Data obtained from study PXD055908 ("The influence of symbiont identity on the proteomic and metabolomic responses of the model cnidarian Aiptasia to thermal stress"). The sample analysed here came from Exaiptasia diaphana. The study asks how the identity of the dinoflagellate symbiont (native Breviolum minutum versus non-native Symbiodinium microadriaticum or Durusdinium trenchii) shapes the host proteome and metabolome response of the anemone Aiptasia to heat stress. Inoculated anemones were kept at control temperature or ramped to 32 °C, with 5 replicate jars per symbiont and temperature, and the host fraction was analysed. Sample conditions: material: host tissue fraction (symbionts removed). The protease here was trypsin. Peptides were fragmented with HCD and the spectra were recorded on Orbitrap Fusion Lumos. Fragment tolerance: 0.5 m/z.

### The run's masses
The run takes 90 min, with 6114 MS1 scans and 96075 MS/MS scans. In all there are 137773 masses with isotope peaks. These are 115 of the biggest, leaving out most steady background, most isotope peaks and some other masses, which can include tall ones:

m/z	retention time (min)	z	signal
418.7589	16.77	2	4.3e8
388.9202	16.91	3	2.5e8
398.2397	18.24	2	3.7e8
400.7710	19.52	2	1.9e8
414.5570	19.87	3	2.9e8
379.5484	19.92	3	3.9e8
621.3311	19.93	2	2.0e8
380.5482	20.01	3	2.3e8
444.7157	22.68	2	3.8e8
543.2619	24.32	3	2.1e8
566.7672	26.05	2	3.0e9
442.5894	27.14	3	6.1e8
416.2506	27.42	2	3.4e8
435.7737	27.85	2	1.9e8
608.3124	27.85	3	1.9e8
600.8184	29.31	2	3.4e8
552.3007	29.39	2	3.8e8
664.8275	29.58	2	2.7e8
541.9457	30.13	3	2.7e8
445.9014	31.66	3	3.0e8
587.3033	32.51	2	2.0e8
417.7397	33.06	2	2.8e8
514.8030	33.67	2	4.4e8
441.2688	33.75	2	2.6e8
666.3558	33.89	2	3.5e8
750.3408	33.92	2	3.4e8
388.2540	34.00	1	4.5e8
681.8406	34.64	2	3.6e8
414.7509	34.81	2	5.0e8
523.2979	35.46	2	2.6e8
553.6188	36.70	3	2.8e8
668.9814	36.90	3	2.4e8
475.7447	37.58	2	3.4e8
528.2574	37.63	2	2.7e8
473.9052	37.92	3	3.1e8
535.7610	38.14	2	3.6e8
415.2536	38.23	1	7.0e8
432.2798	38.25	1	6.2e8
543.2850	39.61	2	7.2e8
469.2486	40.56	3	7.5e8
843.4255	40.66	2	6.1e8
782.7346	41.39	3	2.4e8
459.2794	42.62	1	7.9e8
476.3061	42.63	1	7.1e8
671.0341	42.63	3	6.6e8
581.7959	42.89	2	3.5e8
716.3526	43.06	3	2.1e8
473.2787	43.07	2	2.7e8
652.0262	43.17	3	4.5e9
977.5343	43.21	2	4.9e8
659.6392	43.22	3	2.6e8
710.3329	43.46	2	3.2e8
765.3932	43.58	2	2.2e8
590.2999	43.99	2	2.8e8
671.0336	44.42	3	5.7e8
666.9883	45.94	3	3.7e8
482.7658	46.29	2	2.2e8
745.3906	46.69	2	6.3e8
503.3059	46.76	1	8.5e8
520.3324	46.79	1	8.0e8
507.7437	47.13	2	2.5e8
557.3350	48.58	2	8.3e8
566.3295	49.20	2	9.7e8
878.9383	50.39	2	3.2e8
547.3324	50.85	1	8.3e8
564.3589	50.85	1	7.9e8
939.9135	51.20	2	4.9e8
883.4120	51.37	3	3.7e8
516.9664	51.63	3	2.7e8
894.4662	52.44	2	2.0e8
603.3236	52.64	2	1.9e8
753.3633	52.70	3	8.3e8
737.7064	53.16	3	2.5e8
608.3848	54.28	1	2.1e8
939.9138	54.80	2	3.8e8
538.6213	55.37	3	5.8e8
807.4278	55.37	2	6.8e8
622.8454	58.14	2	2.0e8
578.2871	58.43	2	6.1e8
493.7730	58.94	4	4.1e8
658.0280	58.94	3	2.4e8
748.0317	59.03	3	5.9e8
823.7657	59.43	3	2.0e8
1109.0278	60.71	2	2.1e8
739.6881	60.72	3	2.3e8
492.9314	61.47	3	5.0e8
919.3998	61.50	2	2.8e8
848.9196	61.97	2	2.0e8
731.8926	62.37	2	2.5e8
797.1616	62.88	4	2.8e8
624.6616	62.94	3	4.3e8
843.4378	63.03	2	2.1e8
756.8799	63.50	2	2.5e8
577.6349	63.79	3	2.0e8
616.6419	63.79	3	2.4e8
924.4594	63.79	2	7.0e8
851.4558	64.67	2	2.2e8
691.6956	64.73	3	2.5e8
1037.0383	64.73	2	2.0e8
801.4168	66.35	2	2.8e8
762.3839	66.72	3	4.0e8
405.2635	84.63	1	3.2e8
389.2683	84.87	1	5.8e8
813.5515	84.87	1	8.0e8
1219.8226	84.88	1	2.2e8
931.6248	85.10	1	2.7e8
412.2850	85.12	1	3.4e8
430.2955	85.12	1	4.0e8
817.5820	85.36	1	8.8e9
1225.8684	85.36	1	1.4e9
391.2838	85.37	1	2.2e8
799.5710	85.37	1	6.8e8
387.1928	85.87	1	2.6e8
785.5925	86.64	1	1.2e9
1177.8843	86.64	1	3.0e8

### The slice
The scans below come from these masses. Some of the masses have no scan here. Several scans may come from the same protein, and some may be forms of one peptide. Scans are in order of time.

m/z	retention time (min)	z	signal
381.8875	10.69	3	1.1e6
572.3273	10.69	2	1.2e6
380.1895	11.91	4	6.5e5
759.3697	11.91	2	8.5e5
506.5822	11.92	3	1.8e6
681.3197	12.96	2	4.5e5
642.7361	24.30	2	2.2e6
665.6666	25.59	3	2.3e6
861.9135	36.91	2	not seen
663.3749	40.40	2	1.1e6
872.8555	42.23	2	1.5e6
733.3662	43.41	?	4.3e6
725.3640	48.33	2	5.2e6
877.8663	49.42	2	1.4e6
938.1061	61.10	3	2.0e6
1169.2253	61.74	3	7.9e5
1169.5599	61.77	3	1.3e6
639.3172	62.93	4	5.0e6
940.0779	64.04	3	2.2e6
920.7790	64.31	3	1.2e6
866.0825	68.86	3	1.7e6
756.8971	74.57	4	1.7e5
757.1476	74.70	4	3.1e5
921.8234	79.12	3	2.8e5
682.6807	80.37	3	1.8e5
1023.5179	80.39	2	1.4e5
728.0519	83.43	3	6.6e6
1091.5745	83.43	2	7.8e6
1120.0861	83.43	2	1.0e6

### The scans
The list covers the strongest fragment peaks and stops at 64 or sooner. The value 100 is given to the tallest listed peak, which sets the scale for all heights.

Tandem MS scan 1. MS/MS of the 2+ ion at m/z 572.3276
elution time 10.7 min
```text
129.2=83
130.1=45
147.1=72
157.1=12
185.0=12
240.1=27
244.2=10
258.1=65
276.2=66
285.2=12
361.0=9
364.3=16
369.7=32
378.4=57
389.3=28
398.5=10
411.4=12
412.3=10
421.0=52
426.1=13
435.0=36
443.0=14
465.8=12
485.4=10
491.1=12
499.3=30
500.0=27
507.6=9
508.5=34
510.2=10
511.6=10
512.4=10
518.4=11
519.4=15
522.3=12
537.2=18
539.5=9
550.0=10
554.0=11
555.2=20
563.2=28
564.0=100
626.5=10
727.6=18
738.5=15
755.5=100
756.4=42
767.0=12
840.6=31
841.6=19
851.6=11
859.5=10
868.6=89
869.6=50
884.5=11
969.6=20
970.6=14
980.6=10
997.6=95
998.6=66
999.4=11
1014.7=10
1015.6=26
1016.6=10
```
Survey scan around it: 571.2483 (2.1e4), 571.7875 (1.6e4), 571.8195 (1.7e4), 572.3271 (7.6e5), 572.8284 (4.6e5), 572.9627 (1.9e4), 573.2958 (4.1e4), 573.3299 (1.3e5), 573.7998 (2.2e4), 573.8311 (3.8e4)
Peptide call: KRINNEIEK
Posterior probability: 0.99
Fragment matches: {"755.5": "b6", "997.6": "b8", "868.6": "b7", "129.2": "y1-H2O", "147.1": "y1", "276.2": "y2", "998.6": "b8 13C", "378.4": "b6++", "869.6": "b7 13C", "756.4": "b6 13C", "435.0": "b7++", "508.5": "y8++", "499.3": "b8++ or y8-H2O++", "389.3": "y3", "1015.6": "y8", "969.6": "a8", "738.5": "b6-NH3", "285.2": "b2", "851.6": "b7-NH3", "518.4": "y4", "859.5": "y7", "626.5": "b5", "1016.6": "y8 13C", "980.6": "b8-NH3"}

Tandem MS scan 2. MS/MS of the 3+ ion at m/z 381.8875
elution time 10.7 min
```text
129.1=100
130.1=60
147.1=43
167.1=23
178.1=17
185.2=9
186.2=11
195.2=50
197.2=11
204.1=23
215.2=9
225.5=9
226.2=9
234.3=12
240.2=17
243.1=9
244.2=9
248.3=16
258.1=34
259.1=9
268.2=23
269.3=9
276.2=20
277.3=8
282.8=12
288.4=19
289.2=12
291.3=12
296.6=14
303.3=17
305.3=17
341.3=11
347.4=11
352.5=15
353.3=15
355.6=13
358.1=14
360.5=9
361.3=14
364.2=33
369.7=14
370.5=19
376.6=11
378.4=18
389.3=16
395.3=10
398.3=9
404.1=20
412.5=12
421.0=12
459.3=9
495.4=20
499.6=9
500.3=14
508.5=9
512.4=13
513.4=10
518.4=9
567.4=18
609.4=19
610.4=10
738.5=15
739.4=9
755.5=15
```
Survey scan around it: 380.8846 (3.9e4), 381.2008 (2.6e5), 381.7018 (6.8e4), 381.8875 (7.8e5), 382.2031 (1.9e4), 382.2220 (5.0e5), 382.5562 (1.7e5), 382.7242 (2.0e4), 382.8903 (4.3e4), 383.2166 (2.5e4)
Same neutral mass as scan 1, in a different charge state and at about the same time. The peaks in common include that scan's b6, b6++, y1, y2, y3, y4 and y8++.
Peptide call: KRINNEIEK
Posterior probability: 0.99
Fragment matches: {"129.1": "y1-H2O", "195.2": "y3++", "147.1": "y1", "276.2": "y2", "378.4": "b6++", "389.3": "y3", "755.5": "b6", "512.4": "b4", "508.5": "y8++", "518.4": "y4", "499.6": "b8++ or y8-H2O++", "398.3": "b3"}

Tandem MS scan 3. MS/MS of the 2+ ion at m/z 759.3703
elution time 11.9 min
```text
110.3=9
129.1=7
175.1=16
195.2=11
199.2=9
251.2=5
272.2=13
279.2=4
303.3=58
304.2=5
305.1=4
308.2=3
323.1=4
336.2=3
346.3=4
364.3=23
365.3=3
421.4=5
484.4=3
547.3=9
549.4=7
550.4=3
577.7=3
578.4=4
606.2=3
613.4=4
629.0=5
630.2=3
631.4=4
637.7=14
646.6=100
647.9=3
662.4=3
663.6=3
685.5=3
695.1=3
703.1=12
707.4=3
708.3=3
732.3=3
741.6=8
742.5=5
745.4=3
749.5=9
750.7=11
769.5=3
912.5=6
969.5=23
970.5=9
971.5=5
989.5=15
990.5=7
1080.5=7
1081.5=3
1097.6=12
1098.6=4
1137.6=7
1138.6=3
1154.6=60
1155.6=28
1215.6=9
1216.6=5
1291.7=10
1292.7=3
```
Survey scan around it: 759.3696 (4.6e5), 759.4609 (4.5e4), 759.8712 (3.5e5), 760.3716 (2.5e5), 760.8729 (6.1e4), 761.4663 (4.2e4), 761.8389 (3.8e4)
Peptide call: IIHGQGYSDEDKR
Posterior probability: 0.99
Fragment matches: {"646.6": "y11++", "1154.6": "y10", "303.3": "y2", "1155.6": "y10 13C", "969.5": "y8", "364.3": "b3", "175.1": "y1", "703.1": "y12++", "1097.6": "y9", "750.7": "precursor-H2O++", "1291.7": "y11", "1215.6": "b11", "547.3": "y4", "110.3": "imm H", "970.5": "y8 13C", "749.5": "y6", "199.2": "a2", "1137.6": "y10-NH3", "549.4": "b5", "1080.5": "y9-NH3", "912.5": "y7", "1216.6": "b11 13C", "971.5": "b9", "421.4": "b4", "346.3": "b3-H2O", "1098.6": "y9 13C", "550.4": "b5 13C", "336.2": "a3", "365.3": "b3 13C", "1292.7": "y11 13C", "662.4": "y5", "732.3": "y6-NH3", "1081.5": "y9-NH3 13C", "1138.6": "y10-NH3 13C", "769.5": "b7"}

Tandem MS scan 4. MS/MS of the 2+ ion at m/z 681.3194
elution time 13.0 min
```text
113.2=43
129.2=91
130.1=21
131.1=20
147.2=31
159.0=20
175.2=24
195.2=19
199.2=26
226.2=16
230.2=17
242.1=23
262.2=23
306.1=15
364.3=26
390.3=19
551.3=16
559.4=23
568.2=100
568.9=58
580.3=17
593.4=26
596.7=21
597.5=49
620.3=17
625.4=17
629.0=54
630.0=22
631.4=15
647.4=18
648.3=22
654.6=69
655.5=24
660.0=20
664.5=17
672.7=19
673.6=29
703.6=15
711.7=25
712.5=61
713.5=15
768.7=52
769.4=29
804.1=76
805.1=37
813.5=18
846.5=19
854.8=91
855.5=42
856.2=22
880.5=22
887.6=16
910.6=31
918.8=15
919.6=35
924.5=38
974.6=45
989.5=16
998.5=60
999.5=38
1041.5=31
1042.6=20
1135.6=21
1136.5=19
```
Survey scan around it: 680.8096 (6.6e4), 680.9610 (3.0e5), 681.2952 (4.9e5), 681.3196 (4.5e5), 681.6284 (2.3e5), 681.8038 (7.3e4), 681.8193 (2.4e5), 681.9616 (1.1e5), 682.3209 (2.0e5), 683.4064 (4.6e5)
Relative to scan 3, the neutral mass is about 156.10 Da lighter. The peaks in common include that scan's b3. Shifted by that mass: that scan's y2 to 147.2 (y1 here), y6 to 593.4 (y5 here), y8 to 813.5 (y7 here), y10 to 998.5 (y9 here), y11 to 1135.6 (y10 here).
Peptide call: IIHGQGYSDEDK
Posterior probability: 0.99
Fragment matches: {"568.2": "y10++", "129.2": "y1-H2O", "998.5": "y9", "999.5": "y9 13C", "147.2": "y1", "364.3": "b3", "199.2": "a2", "593.4": "y5", "262.2": "y2", "1135.6": "y10", "672.7": "precursor-H2O++", "813.5": "y7"}

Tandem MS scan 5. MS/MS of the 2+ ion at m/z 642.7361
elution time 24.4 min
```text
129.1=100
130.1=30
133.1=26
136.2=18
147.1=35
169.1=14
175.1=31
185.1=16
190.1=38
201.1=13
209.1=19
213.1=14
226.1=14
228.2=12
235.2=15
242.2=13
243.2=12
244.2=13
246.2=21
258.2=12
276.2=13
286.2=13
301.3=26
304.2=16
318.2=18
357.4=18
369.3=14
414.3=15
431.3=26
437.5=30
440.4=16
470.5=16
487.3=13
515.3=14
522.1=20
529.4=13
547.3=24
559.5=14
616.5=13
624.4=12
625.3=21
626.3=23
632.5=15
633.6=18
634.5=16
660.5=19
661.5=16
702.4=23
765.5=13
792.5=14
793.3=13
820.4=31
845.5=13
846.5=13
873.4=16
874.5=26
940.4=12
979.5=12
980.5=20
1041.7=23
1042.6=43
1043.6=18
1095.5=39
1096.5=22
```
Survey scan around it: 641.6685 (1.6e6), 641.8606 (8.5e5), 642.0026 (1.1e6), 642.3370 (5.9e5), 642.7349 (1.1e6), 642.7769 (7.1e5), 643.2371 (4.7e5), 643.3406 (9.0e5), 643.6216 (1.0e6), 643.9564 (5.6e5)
Peptide call: [Acetyl]-M[Oxidation]DC[Carbamidomethyl]C[Carbamidomethyl]LNEER
Posterior probability: 0.99
Fragment matches: {"1095.5": "y8", "190.1": "b1", "175.1": "y1", "820.4": "y6", "547.3": "y4", "1096.5": "y8 13C", "625.3": "b4", "980.5": "y7", "660.5": "y5", "304.2": "y2", "286.2": "y2-H2O"}

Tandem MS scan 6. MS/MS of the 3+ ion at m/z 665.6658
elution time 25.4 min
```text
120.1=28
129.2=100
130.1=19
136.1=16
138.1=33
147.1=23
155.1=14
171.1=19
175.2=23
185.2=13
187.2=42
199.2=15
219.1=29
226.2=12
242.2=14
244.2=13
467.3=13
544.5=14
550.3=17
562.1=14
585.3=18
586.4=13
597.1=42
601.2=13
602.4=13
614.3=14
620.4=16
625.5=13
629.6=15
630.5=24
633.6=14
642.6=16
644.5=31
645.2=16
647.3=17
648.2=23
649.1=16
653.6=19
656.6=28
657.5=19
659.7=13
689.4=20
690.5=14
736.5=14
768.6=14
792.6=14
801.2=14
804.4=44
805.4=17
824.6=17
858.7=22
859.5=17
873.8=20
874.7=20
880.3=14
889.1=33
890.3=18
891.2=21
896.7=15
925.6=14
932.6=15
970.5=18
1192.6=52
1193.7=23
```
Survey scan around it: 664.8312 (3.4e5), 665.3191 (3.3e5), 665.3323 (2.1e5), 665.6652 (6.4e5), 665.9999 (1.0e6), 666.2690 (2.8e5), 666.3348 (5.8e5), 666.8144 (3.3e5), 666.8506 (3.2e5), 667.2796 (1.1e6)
Peptide call: AM[Oxidation]ETLKIPYKDSSNPER
Posterior probability: 0.99
Fragment matches: {"1192.6": "y10", "804.4": "y7", "597.1": "y10++", "889.1": "y15++", "644.5": "y11-H2O++", "219.1": "b2", "175.2": "y1", "1193.7": "y10 13C", "689.4": "y6", "653.6": "y11++", "585.3": "y5-NH3", "824.6": "y14++", "805.4": "y7 13C", "550.3": "y14+++", "136.1": "imm Y", "932.6": "y8", "659.7": "precursor-H2O+++", "602.4": "y5"}

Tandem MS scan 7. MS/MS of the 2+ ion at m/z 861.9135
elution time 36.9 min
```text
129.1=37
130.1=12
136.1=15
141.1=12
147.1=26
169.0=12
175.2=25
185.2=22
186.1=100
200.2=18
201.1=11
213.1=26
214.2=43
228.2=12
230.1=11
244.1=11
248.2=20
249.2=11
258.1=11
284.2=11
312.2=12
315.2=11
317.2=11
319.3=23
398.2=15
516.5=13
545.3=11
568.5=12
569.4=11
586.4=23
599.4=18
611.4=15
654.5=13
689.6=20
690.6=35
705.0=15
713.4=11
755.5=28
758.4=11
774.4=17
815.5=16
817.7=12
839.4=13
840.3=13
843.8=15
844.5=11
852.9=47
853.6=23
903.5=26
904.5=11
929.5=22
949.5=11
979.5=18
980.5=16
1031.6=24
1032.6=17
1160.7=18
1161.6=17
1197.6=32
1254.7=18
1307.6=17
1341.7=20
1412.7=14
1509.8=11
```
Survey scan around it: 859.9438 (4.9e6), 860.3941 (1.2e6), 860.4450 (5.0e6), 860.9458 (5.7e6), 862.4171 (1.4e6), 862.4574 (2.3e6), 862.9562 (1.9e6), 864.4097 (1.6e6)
Peptide call: NVTTFEKEYYEATK
Posterior probability: 0.99
Fragment matches: {"186.1": "a2", "852.9": "precursor-H2O++", "214.2": "b2", "129.1": "y1-H2O", "755.5": "y12++", "147.1": "y1", "903.5": "y7", "1031.6": "y8", "319.3": "y3", "248.2": "y2", "1160.7": "y9", "1307.6": "y10", "774.4": "y6", "1032.6": "y8 13C", "136.1": "imm Y", "705.0": "y11++", "611.4": "y5", "398.2": "b4-H2O", "654.5": "y10++", "516.5": "y8++", "1509.8": "y12", "904.5": "y7 13C", "949.5": "b8", "315.2": "b3", "545.3": "b5-H2O"}

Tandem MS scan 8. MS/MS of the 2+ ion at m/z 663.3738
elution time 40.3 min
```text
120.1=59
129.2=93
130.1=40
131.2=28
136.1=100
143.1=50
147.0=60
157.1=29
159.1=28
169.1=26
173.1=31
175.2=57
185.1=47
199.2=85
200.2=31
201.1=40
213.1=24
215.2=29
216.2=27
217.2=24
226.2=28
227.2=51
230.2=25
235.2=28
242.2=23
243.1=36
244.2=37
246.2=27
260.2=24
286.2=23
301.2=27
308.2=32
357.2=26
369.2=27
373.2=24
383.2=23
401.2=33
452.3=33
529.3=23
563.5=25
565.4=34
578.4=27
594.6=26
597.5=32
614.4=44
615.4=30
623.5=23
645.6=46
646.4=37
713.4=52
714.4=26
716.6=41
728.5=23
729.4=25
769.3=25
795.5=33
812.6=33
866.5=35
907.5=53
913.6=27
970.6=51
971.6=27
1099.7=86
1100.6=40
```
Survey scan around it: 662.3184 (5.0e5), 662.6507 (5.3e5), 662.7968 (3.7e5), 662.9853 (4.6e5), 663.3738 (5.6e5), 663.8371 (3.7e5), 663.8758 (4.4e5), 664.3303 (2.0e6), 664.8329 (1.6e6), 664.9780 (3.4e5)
Peptide call: ILEGTVVNVPER
Posterior probability: 0.99
Fragment matches: {"1099.7": "y10", "199.2": "a2", "175.2": "y1", "907.5": "b9-H2O", "713.4": "y6", "227.2": "b2", "970.6": "y9", "614.4": "y5", "1100.6": "y10 13C", "401.2": "y3", "812.6": "y7", "157.1": "y1-H2O", "971.6": "y9 13C", "913.6": "y8", "714.4": "y6 13C", "357.2": "y6++", "286.2": "y2-H2O", "383.2": "y3-H2O"}

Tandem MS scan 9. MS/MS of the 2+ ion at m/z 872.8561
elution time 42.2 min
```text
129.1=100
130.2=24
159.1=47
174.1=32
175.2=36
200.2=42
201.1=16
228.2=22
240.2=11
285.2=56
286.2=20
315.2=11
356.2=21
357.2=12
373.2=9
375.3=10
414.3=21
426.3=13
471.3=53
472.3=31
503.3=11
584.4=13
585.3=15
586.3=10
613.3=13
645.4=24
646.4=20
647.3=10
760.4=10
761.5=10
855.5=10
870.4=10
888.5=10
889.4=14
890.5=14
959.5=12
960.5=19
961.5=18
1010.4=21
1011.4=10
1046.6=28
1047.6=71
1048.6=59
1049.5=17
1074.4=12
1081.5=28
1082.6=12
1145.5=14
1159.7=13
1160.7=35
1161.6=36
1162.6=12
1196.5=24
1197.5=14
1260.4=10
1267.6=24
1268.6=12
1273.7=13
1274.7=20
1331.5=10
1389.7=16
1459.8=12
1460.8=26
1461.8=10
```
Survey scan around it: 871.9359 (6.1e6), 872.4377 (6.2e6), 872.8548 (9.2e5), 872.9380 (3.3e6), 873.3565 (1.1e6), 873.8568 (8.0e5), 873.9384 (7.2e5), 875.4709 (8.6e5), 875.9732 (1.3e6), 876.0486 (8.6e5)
Peptide call: NLWADAGM[Oxidation]QEC[Carbamidomethyl]YDR
Posterior probability: 0.90
Fragment matches: {"159.1": "imm W", "200.2": "a2", "175.2": "y1", "228.2": "b2", "414.3": "b3", "1145.5": "y9", "613.3": "y4", "1074.4": "y8", "1331.5": "y11", "1260.4": "y10", "870.4": "y6"}

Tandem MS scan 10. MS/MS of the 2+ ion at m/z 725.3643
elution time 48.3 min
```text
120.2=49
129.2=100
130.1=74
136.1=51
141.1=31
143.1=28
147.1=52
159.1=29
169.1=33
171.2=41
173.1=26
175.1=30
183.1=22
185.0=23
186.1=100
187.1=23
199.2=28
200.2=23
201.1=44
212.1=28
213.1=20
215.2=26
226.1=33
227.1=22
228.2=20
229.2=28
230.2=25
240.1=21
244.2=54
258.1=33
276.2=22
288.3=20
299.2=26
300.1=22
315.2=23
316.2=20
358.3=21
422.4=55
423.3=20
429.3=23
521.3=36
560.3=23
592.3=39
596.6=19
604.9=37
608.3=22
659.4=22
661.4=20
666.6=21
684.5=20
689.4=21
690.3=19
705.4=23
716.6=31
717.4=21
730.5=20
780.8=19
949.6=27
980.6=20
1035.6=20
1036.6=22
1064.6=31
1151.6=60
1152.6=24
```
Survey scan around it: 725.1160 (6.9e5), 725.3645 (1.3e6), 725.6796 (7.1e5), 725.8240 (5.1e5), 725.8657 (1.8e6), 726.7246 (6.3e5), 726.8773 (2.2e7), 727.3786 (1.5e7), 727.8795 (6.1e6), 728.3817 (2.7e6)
Peptide call: ANLSDDEIAVFQK
Posterior probability: 0.99
Fragment matches: {"129.2": "y1-H2O", "186.1": "b2", "1151.6": "y10", "422.4": "y3", "147.1": "y1", "120.2": "imm F", "592.3": "y5", "521.3": "y4", "258.1": "y2-NH3", "169.1": "b2-NH3", "716.6": "precursor-H2O++", "1064.6": "y9", "949.6": "y8", "299.2": "b3", "1152.6": "y10 13C", "705.4": "y6", "358.3": "a4", "423.3": "y3 13C"}

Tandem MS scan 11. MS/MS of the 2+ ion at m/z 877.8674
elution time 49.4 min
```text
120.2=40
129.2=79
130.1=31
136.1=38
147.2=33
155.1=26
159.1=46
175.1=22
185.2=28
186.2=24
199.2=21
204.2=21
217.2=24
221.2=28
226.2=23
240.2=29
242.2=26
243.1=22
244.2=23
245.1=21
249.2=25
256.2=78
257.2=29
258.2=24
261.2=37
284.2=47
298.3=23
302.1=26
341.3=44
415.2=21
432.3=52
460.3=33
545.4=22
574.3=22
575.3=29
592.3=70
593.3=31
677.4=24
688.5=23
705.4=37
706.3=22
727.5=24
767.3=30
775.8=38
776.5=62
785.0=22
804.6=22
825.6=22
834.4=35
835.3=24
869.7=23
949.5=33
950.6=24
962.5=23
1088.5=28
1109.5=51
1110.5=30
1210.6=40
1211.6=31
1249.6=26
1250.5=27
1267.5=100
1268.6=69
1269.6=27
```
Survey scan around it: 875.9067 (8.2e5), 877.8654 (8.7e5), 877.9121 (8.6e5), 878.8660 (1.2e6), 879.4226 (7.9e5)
Peptide call: FGPWGTC[Carbamidomethyl]DELC[Carbamidomethyl]GNGGK
Posterior probability: 0.99
Fragment matches: {"1267.5": "y12", "129.2": "y1-H2O", "592.3": "y6", "1268.6": "y12 13C", "432.3": "y5", "1109.5": "y10", "284.2": "b3-H2O", "159.1": "imm W", "1210.6": "y11", "775.8": "y14++", "261.2": "y3", "705.4": "y7", "834.4": "y8", "949.5": "y9", "147.2": "y1", "460.3": "a4", "1211.6": "y11 13C", "593.3": "y6 13C", "1110.5": "y10 13C", "575.3": "y6-NH3", "1250.5": "y12-NH3", "302.1": "b3", "1249.6": "y12-H2O", "727.5": "y13++", "950.6": "y9 13C", "835.3": "y8 13C", "244.2": "y3-NH3", "688.5": "y7-NH3", "804.6": "y15++", "574.3": "y6-H2O", "545.4": "b5", "415.2": "y5-NH3", "204.2": "y2"}

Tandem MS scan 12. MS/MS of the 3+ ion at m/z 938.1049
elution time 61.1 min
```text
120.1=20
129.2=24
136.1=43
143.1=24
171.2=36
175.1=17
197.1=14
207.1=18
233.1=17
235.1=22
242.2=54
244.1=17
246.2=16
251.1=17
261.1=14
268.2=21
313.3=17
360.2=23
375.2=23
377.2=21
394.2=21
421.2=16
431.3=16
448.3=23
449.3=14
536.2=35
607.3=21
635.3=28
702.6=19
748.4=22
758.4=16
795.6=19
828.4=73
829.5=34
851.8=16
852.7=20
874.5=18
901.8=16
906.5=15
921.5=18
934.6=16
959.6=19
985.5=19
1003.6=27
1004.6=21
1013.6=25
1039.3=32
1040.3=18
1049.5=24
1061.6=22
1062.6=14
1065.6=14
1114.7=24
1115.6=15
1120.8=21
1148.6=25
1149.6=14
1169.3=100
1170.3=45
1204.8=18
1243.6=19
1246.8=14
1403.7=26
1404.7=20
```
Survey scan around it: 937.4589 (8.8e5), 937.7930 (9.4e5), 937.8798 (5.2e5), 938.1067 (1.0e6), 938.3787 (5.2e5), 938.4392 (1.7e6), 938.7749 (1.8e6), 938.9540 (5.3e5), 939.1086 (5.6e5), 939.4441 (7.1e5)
Peptide call: GLAYAPYC[Carbamidomethyl]DVLWC[Carbamidomethyl]ETGKPNLEEAR
Posterior probability: 0.99
Fragment matches: {"1169.3": "y19++", "828.4": "y7", "242.2": "b3", "136.1": "imm Y", "171.2": "b2", "829.5": "y7 13C", "1039.3": "y17++", "1403.7": "y12", "1013.6": "y9", "143.1": "a2", "1114.7": "y10", "375.2": "y3", "448.3": "a5", "377.2": "a4", "1120.8": "y18++", "1404.7": "y12 13C", "795.6": "y13++", "702.6": "y12++", "1243.6": "y11", "1204.8": "y20++", "175.1": "y1", "246.2": "y2", "851.8": "y14++ or y21-H2O+++", "901.8": "y15++", "1115.6": "y10 13C"}

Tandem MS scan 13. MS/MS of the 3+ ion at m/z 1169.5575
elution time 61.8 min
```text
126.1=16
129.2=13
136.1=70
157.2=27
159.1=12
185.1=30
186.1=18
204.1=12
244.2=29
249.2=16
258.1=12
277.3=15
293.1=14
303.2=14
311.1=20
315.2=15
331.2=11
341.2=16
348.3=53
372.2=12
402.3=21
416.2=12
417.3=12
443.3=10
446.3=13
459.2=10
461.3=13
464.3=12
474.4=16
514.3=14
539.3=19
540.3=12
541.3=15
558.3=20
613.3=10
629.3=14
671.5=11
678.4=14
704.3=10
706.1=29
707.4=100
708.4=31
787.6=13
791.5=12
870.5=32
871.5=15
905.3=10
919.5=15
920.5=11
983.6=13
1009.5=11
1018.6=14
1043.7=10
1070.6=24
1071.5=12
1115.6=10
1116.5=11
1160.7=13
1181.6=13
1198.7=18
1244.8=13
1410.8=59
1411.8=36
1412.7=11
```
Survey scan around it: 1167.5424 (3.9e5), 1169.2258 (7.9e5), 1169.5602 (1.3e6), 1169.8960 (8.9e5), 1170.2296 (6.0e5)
Peptide call: AIYLSGWQVAADANDAGQTYPDQSLYPAHSAPK with an M+1 precursor
Posterior probability: 0.65
Other possibilities: AIYLSGWQVAADAN[Deamidated]DAGQTYPDQSLYPAHSAPK (0.25); AIYLSGWQVAADANDAGQ[Deamidated]TYPDQSLYPAHSAPK (0.05)
The extra dalton could be deamidation or an isotope peak.
Fragment matches under the best match: {"707.4": "y7", "136.1": "imm Y", "1410.8": "y13", "348.3": "b3", "1411.8": "y13 13C", "870.5": "y8", "708.4": "y7 13C", "185.1": "b2", "706.1": "y13++", "244.2": "y2", "157.2": "a2", "1070.6": "y10", "402.3": "y4", "539.3": "y5", "1198.7": "y11", "871.5": "y8 13C", "315.2": "y3", "919.5": "b8", "1018.6": "b9", "787.6": "y14++", "461.3": "b4", "983.6": "y9", "1244.8": "y24++", "1181.6": "y11-NH3", "129.2": "y1-H2O", "1160.7": "b11", "1071.5": "y10 13C", "159.1": "imm W", "791.5": "b7", "1116.5": "y21++", "920.5": "b8 13C", "443.3": "b4-H2O"}

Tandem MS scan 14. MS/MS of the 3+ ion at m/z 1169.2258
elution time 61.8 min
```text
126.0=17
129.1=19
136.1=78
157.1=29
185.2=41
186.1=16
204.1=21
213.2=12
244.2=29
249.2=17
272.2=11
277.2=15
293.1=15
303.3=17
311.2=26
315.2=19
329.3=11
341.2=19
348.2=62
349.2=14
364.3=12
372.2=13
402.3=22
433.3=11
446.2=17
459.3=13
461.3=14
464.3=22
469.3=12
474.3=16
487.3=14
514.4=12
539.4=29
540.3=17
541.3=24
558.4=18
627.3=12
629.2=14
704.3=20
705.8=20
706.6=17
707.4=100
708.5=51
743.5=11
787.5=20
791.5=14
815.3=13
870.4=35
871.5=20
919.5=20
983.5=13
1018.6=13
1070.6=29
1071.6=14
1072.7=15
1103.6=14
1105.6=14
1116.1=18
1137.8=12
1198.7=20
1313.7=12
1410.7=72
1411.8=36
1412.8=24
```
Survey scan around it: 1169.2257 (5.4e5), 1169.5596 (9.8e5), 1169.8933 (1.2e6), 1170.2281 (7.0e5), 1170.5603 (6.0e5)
Peptide call: AIYLSGWQVAADANDAGQTYPDQSLYPAHSAPK
Posterior probability: 0.99
Fragment matches: {"707.4": "y7", "136.1": "imm Y", "1410.7": "y13", "348.2": "b3", "708.5": "y7 13C", "185.2": "b2", "1411.8": "y13 13C", "870.4": "y8", "539.4": "y5", "1070.6": "y10", "157.1": "a2", "244.2": "y2", "402.3": "y4", "787.5": "y14++", "871.5": "y8 13C", "919.5": "b8", "1198.7": "y11", "315.2": "y3", "129.1": "y1-H2O", "1116.1": "y21++", "461.3": "b4", "791.5": "b7", "983.5": "y9", "1018.6": "b9", "1313.7": "y12", "433.3": "a4"}

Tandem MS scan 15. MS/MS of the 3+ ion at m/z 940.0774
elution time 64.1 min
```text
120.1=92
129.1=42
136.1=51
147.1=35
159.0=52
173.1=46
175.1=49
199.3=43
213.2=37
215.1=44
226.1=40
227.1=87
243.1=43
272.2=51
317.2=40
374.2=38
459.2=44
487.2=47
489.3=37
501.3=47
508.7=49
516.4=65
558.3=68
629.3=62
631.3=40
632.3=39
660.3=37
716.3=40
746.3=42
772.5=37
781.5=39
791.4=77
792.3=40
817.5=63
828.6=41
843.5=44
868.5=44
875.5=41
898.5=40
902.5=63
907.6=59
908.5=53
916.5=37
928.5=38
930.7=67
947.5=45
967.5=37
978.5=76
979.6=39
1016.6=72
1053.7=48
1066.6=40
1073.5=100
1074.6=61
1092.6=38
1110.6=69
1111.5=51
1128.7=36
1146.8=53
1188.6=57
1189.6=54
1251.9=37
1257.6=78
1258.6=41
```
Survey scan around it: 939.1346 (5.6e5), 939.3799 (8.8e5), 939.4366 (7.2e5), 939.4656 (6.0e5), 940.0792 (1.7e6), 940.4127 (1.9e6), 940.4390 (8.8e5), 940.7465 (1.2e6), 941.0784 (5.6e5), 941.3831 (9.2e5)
Peptide call: IM[Oxidation]FSHLSDYFPEFDGPQC[Carbamidomethyl]DAQAAR
Posterior probability: 0.99
Fragment matches: {"1073.5": "y10", "120.1": "imm F", "1257.6": "b10", "791.4": "y7", "1016.6": "y9", "1110.6": "b9", "516.4": "y5", "629.3": "b10++", "1074.6": "y10 13C", "1188.6": "y11", "1189.6": "y11 13C", "1111.5": "b9 13C", "136.1": "imm Y", "175.1": "y1", "947.5": "b8", "1258.6": "b10 13C", "792.3": "y7 13C", "317.2": "y3", "631.3": "y6", "781.5": "y14++", "1251.9": "b21++"}

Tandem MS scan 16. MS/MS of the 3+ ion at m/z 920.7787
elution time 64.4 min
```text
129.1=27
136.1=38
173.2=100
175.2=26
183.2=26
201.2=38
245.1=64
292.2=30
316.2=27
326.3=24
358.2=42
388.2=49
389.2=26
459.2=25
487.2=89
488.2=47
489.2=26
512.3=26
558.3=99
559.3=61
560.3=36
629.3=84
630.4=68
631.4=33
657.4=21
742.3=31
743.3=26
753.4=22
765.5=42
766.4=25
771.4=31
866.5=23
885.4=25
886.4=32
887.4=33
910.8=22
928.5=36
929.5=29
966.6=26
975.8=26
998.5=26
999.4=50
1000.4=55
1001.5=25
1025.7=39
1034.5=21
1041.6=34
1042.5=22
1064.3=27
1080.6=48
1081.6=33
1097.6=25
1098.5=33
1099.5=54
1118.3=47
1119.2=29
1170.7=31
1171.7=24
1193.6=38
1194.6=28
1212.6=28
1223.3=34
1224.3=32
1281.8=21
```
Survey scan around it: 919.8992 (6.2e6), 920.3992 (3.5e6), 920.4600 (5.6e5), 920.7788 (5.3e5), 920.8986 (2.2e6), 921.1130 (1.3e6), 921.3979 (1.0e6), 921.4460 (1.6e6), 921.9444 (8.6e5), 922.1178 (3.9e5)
Peptide call: TVDPLWVEGAGHNDVELYGQYLER
Posterior probability: 0.90
Fragment matches: {"173.2": "a2", "1118.3": "y19++", "765.5": "y6", "136.1": "imm Y", "201.2": "b2", "928.5": "y7", "1223.3": "y21++", "1041.6": "y8", "887.4": "y23+++", "1170.7": "y9", "316.2": "b3", "966.6": "y17-H2O++", "975.8": "y17++", "998.5": "b18++", "183.2": "b2-H2O", "175.2": "y1", "1097.6": "a11", "766.4": "y6 13C", "1171.7": "y9 13C", "1042.5": "y8 13C"}

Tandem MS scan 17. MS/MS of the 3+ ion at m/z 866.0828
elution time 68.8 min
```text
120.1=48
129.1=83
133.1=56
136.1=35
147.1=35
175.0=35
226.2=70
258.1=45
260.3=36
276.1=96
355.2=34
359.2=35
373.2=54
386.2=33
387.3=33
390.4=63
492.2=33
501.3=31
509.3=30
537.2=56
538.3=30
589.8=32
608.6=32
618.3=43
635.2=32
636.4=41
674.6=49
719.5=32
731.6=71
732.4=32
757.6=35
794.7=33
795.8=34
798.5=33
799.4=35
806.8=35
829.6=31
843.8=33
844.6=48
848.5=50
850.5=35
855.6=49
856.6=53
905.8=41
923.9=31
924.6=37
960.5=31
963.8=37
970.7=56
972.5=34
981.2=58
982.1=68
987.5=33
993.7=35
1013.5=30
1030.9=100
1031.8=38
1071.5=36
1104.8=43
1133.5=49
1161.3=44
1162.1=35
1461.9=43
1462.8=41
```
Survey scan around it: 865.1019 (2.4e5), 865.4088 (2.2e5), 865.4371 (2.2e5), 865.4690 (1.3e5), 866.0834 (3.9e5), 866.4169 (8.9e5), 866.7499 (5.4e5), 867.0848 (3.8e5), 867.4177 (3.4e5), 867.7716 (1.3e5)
Peptide call: DC[Carbamidomethyl]NFVNC[Carbamidomethyl]PKPC[Carbamidomethyl]SFDGALLQILK
Posterior probability: 0.99
Fragment matches: {"1030.9": "y18++", "276.1": "b2", "129.1": "y1-H2O", "731.6": "y13++", "981.2": "y17++", "970.7": "y9", "537.2": "b4", "373.2": "y3", "855.6": "y8", "120.1": "imm F", "258.1": "b2-H2O", "1161.3": "y20++", "618.3": "b5-H2O", "1461.9": "y13", "1462.8": "y13 13C", "636.4": "b5", "260.3": "y2", "147.1": "y1", "795.8": "y14++", "798.5": "y7", "501.3": "y4"}

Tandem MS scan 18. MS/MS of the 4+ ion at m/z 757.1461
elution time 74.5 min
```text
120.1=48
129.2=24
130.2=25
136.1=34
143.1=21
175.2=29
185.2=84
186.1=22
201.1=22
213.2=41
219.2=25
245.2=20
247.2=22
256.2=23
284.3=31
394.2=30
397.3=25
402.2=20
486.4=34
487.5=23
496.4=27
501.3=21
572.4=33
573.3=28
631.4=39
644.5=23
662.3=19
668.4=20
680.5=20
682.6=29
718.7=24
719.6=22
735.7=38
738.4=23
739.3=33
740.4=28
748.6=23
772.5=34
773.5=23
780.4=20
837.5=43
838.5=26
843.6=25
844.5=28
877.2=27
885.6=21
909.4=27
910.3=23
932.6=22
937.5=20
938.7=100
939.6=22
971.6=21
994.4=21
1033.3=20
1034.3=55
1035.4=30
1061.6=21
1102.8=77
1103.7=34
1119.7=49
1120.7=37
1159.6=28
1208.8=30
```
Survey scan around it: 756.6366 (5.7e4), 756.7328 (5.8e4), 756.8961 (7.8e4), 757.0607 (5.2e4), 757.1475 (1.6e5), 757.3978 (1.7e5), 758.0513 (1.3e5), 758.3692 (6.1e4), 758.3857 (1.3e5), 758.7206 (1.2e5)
Peptide call: IVSPVLVIHGTEDEVIDFSHGLSIYER with an M+1 precursor
Posterior probability: 0.99
Fragment matches: {"185.2": "a2", "1102.8": "y19++", "1034.3": "y18++", "120.1": "imm F", "837.5": "y7", "213.2": "b2", "735.7": "y19+++", "136.1": "imm Y", "1208.8": "y21++ or y10", "175.2": "y1", "496.4": "b5", "909.4": "y24+++ or b17++", "838.5": "y7 13C", "397.3": "b4", "1061.6": "y9", "780.4": "y6", "662.3": "y11++"}

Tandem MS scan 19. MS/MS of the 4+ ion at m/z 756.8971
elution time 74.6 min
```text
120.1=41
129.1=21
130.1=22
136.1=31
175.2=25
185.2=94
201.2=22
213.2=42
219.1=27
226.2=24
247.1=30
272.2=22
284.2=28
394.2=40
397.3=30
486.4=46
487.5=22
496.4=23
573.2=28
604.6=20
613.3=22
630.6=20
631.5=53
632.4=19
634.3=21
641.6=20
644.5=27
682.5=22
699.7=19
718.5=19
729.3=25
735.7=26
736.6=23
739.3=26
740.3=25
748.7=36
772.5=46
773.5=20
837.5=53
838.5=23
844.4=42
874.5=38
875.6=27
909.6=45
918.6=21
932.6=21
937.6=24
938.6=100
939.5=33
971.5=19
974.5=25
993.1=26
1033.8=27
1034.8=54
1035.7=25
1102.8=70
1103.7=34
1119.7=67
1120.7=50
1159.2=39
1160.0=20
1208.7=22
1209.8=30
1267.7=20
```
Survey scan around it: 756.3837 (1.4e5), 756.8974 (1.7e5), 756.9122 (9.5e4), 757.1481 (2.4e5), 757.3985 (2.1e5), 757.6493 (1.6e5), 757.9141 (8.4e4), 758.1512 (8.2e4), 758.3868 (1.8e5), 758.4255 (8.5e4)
Peptide call: IVSPVLVIHGTEDEVIDFSHGLSIYER
Posterior probability: 0.99
Fragment matches: {"938.6": "y25+++", "185.2": "a2", "1102.8": "y19++", "837.5": "y7", "213.2": "b2", "120.1": "imm F", "1159.2": "y20++", "136.1": "imm Y", "397.3": "b4", "1033.8": "y18++", "735.7": "y19+++", "974.5": "y8", "175.2": "y1", "496.4": "b5", "838.5": "y7 13C", "1208.7": "y10 or y21++", "272.2": "a3", "971.5": "y26+++"}

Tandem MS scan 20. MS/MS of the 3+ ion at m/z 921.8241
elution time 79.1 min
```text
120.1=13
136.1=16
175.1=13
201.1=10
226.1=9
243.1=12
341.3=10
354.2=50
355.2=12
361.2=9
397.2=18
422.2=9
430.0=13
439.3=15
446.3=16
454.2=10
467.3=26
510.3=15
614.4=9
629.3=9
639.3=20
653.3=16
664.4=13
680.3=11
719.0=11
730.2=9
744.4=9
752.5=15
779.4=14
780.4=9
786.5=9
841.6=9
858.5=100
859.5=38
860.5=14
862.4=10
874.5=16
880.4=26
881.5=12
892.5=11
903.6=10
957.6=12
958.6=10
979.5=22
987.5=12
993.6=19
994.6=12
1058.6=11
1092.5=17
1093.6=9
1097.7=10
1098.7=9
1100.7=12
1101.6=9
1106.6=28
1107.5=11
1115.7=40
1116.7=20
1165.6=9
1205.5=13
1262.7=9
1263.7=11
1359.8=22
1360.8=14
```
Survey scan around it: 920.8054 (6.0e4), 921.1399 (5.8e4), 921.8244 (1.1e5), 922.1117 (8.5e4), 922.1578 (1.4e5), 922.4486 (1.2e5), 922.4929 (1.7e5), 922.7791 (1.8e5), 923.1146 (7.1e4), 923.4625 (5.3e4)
Peptide call: YGISPENIILYGQSIGTVPTVDLASR
Posterior probability: 0.90
Fragment matches: {"858.5": "y8", "1115.7": "y11", "859.5": "y8 13C", "1116.7": "y11 13C", "136.1": "imm Y", "446.3": "y4", "874.5": "b8", "175.1": "y1", "430.0": "y8++", "1100.7": "b10", "957.6": "y9", "987.5": "b9", "1058.6": "y10", "1263.7": "b11", "1097.7": "y11-H2O", "1101.6": "b10 13C", "629.3": "b6-H2O", "1098.7": "y11-H2O 13C", "744.4": "b7-NH3 or y7-NH3"}

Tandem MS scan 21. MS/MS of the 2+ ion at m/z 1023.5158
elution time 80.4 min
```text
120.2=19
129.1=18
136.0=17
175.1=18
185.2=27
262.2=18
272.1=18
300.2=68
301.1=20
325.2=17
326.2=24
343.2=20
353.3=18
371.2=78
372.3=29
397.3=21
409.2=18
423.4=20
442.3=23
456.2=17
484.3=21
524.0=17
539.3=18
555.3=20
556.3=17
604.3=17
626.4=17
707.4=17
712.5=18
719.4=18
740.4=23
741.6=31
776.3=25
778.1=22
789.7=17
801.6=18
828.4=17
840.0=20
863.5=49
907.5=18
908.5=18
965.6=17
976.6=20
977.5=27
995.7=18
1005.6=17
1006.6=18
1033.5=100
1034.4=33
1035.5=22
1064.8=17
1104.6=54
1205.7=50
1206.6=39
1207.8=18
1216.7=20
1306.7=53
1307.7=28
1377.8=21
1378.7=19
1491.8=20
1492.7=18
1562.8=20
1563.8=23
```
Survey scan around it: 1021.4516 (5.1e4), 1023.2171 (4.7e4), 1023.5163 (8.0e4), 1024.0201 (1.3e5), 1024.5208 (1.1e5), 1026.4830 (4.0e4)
Peptide call: DAIALANATTAGLSGYFFSR
Posterior probability: 0.99
Fragment matches: {"1033.5": "y9", "371.2": "b4", "300.2": "b3", "1104.6": "y10", "1306.7": "y12", "1205.7": "y11", "863.5": "y7", "1206.6": "y11 13C", "1034.4": "y9 13C", "1307.7": "y12 13C", "776.3": "y6", "740.4": "b8", "1563.8": "y15 13C", "484.3": "b5", "1377.8": "y13", "343.2": "a4", "976.6": "y8", "1562.8": "y15", "1491.8": "y14", "555.3": "b6", "1378.7": "y13 13C", "120.2": "imm F", "539.3": "y4-NH3", "1492.7": "y14 13C", "272.1": "a3", "175.1": "y1", "712.5": "a8", "262.2": "y2", "409.2": "y3", "353.3": "b4-H2O", "719.4": "y5", "995.7": "b11-H2O", "136.0": "imm Y", "456.2": "a5"}

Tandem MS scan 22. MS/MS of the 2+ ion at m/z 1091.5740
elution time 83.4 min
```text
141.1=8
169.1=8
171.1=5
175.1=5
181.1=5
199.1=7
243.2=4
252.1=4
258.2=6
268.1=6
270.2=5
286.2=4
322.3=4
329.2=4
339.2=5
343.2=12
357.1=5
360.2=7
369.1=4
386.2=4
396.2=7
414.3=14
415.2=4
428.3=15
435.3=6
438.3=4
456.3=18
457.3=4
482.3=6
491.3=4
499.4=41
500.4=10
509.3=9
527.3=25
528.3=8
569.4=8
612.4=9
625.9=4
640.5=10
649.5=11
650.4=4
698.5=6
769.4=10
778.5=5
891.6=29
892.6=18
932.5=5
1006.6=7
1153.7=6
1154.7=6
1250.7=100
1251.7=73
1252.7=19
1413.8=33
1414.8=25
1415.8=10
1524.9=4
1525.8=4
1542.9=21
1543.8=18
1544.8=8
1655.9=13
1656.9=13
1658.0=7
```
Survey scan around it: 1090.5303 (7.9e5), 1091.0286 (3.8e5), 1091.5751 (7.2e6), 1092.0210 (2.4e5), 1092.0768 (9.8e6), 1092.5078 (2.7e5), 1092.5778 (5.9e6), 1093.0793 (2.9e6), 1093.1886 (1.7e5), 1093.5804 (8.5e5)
Peptide call: APTSGIIEYPFDLETIIFR
Posterior probability: 0.99
Fragment matches: {"1250.7": "y10", "1251.7": "y10 13C", "499.4": "a6", "1413.8": "y11", "891.6": "y7", "1414.8": "y11 13C", "527.3": "b6", "1542.9": "y12", "1543.8": "y12 13C", "892.6": "y7 13C", "414.3": "b5", "1656.9": "y13 13C", "1655.9": "y13", "649.5": "y5", "769.4": "b8", "640.5": "b7", "509.3": "b6-H2O", "612.4": "a7", "528.3": "b6 13C", "141.1": "a2", "169.1": "b2", "396.2": "b5-H2O", "1006.6": "y8", "435.3": "y3", "698.5": "y11-H2O++", "1153.7": "y9", "778.5": "y6", "357.1": "b4", "270.2": "b3", "175.1": "y1", "932.5": "b9", "339.2": "b4-H2O", "650.4": "y5 13C", "415.2": "b5 13C", "1524.9": "y12-H2O", "329.2": "a4", "386.2": "a5", "625.9": "y10++", "252.1": "b3-H2O", "322.3": "y2"}

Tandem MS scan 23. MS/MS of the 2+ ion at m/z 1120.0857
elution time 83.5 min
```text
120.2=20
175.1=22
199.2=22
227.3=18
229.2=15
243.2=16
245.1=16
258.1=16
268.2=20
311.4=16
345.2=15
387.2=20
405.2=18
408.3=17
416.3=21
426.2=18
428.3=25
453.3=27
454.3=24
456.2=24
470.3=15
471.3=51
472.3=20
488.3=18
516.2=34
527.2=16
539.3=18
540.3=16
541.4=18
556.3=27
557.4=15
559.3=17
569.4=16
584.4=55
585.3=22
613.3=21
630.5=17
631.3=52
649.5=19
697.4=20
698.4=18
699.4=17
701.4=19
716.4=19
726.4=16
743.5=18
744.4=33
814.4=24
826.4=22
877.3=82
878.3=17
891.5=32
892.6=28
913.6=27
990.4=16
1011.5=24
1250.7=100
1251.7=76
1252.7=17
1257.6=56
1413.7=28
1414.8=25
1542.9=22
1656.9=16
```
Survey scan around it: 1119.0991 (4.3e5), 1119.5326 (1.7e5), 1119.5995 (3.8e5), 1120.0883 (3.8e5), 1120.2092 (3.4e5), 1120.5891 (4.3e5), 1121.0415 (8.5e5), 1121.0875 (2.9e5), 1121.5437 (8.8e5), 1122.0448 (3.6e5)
Compared with scan 22, the neutral mass is about 57.02 Da heavier. Shared peaks include scan 22's y1, y5, y7, y10, y11 and y12. Shifted by that mass: that scan's b5 to 471.3, b6 to 584.4, b7 to 697.4, b8 to 826.4.
Peptide call: [Carbamidomethyl]-APTSGIIEYPFDLETIIFR
Posterior probability: 0.75
Fragment matches: {"1250.7": "y10", "1251.7": "y10 13C", "584.4": "b6", "471.3": "b5", "891.5": "y7", "1413.7": "y11", "556.3": "a6", "453.3": "b5-H2O", "913.6": "y15++", "1414.8": "y11 13C", "585.3": "b6 13C", "175.1": "y1", "826.4": "b8", "1542.9": "y12", "120.2": "imm F", "697.4": "b7", "472.3": "b5 13C", "649.5": "y5"}

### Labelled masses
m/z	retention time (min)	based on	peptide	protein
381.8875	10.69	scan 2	KRINNEIEK	Guanine nucleotide-binding protein subunit alpha (A0A913Y0F6)
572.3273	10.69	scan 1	KRINNEIEK	Guanine nucleotide-binding protein subunit alpha (A0A913Y0F6)
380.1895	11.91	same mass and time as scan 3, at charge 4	IIHGQGYSDEDKR	Guanine nucleotide-binding protein subunit alpha (A0A913Y0F6)
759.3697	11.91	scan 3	IIHGQGYSDEDKR	Guanine nucleotide-binding protein subunit alpha (A0A913Y0F6)
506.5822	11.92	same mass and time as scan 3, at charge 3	IIHGQGYSDEDKR	Guanine nucleotide-binding protein subunit alpha (A0A913Y0F6)
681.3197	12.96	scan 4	IIHGQGYSDEDK	Guanine nucleotide-binding protein subunit alpha (A0A913Y0F6)
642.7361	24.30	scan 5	[Acetyl]-M[Oxidation]DC[Carbamidomethyl]C[Carbamidomethyl]LNEER	Guanine nucleotide-binding protein subunit alpha (A0A913Y0F6)
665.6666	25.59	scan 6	AM[Oxidation]ETLKIPYKDSSNPER	Guanine nucleotide-binding protein subunit alpha (A0A913Y0F6)
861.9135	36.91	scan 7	NVTTFEKEYYEATK	Guanine nucleotide-binding protein subunit alpha (A0A913Y0F6)
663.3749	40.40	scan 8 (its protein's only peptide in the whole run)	ILEGTVVNVPER	ATP-dependent Clp protease ATP-binding subunit clpX-like, mitochondrial (A0A913YAE5) (rests on one peptide)
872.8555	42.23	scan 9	NLWADAGM[Oxidation]QEC[Carbamidomethyl]YDR	Guanine nucleotide-binding protein subunit alpha (A0A913Y0F6)
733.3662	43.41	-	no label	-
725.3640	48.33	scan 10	ANLSDDEIAVFQK	isocitrate lyase (A0A913XJH8)
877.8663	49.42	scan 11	FGPWGTC[Carbamidomethyl]DELC[Carbamidomethyl]GNGGK	Hemicentin-1-like von Willebrand factor A domain-containing protein (A0A913XGQ2)
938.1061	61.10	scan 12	GLAYAPYC[Carbamidomethyl]DVLWC[Carbamidomethyl]ETGKPNLEEAR	isocitrate lyase (A0A913XJH8)
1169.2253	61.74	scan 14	AIYLSGWQVAADANDAGQTYPDQSLYPAHSAPK	isocitrate lyase (A0A913XJH8)
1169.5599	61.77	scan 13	AIYLSGWQVAADANDAGQTYPDQSLYPAHSAPK with an M+1 precursor (uncertain)	isocitrate lyase (A0A913XJH8)
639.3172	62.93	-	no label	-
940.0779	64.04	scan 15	IM[Oxidation]FSHLSDYFPEFDGPQC[Carbamidomethyl]DAQAAR	Guanine nucleotide-binding protein subunit alpha (A0A913Y0F6)
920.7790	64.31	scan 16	TVDPLWVEGAGHNDVELYGQYLER	palmitoyl-protein hydrolase (A0A913XI47)
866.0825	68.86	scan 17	DC[Carbamidomethyl]NFVNC[Carbamidomethyl]PKPC[Carbamidomethyl]SFDGALLQILK	Hemicentin-1-like von Willebrand factor A domain-containing protein (A0A913XGQ2)
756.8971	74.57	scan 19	IVSPVLVIHGTEDEVIDFSHGLSIYER	palmitoyl-protein hydrolase (A0A913XI47)
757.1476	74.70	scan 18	IVSPVLVIHGTEDEVIDFSHGLSIYER with an M+1 precursor	palmitoyl-protein hydrolase (A0A913XI47)
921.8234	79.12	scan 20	YGISPENIILYGQSIGTVPTVDLASR	palmitoyl-protein hydrolase (A0A913XI47)
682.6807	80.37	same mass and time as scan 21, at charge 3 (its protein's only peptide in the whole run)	DAIALANATTAGLSGYFFSR	Succinate-semialdehyde dehydrogenase (A0A913XH11) (rests on one peptide)
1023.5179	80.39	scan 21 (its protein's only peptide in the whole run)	DAIALANATTAGLSGYFFSR	Succinate-semialdehyde dehydrogenase (A0A913XH11) (rests on one peptide)
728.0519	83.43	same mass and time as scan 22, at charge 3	APTSGIIEYPFDLETIIFR	Guanine nucleotide-binding protein subunit alpha (A0A913Y0F6)
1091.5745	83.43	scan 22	APTSGIIEYPFDLETIIFR	Guanine nucleotide-binding protein subunit alpha (A0A913Y0F6)
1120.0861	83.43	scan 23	[Carbamidomethyl]-APTSGIIEYPFDLETIIFR (uncertain)	Guanine nucleotide-binding protein subunit alpha (A0A913Y0F6), if the peptide is right

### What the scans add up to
- Scans 1, 2, 3, 4, 5, 6, 7, 9, 15 and 22: 9 peptides of Guanine nucleotide-binding protein subunit alpha (A0A913Y0F6). These scans cover residues 1-9, 13-21, 55-67, 87-103, 114-141, 178-196 and 277-300 of its 353 residues. Scan 23 may belong here too.
- Scans 10, 12, 13 and 14: 3 peptides of isocitrate lyase (A0A913XJH8). These scans cover residues 77-109, 261-284 and 311-323 of its 430 residues.
- Scans 11 and 17: 2 peptides of Hemicentin-1-like von Willebrand factor A domain-containing protein (A0A913XGQ2). These scans cover residues 188-203 and 231-252 of its 837 residues.
- Scans 16, 18, 19 and 20: 3 peptides of palmitoyl-protein hydrolase (A0A913XI47). These scans cover residues 157-182, 223-249 and 253-276 of its 298 residues.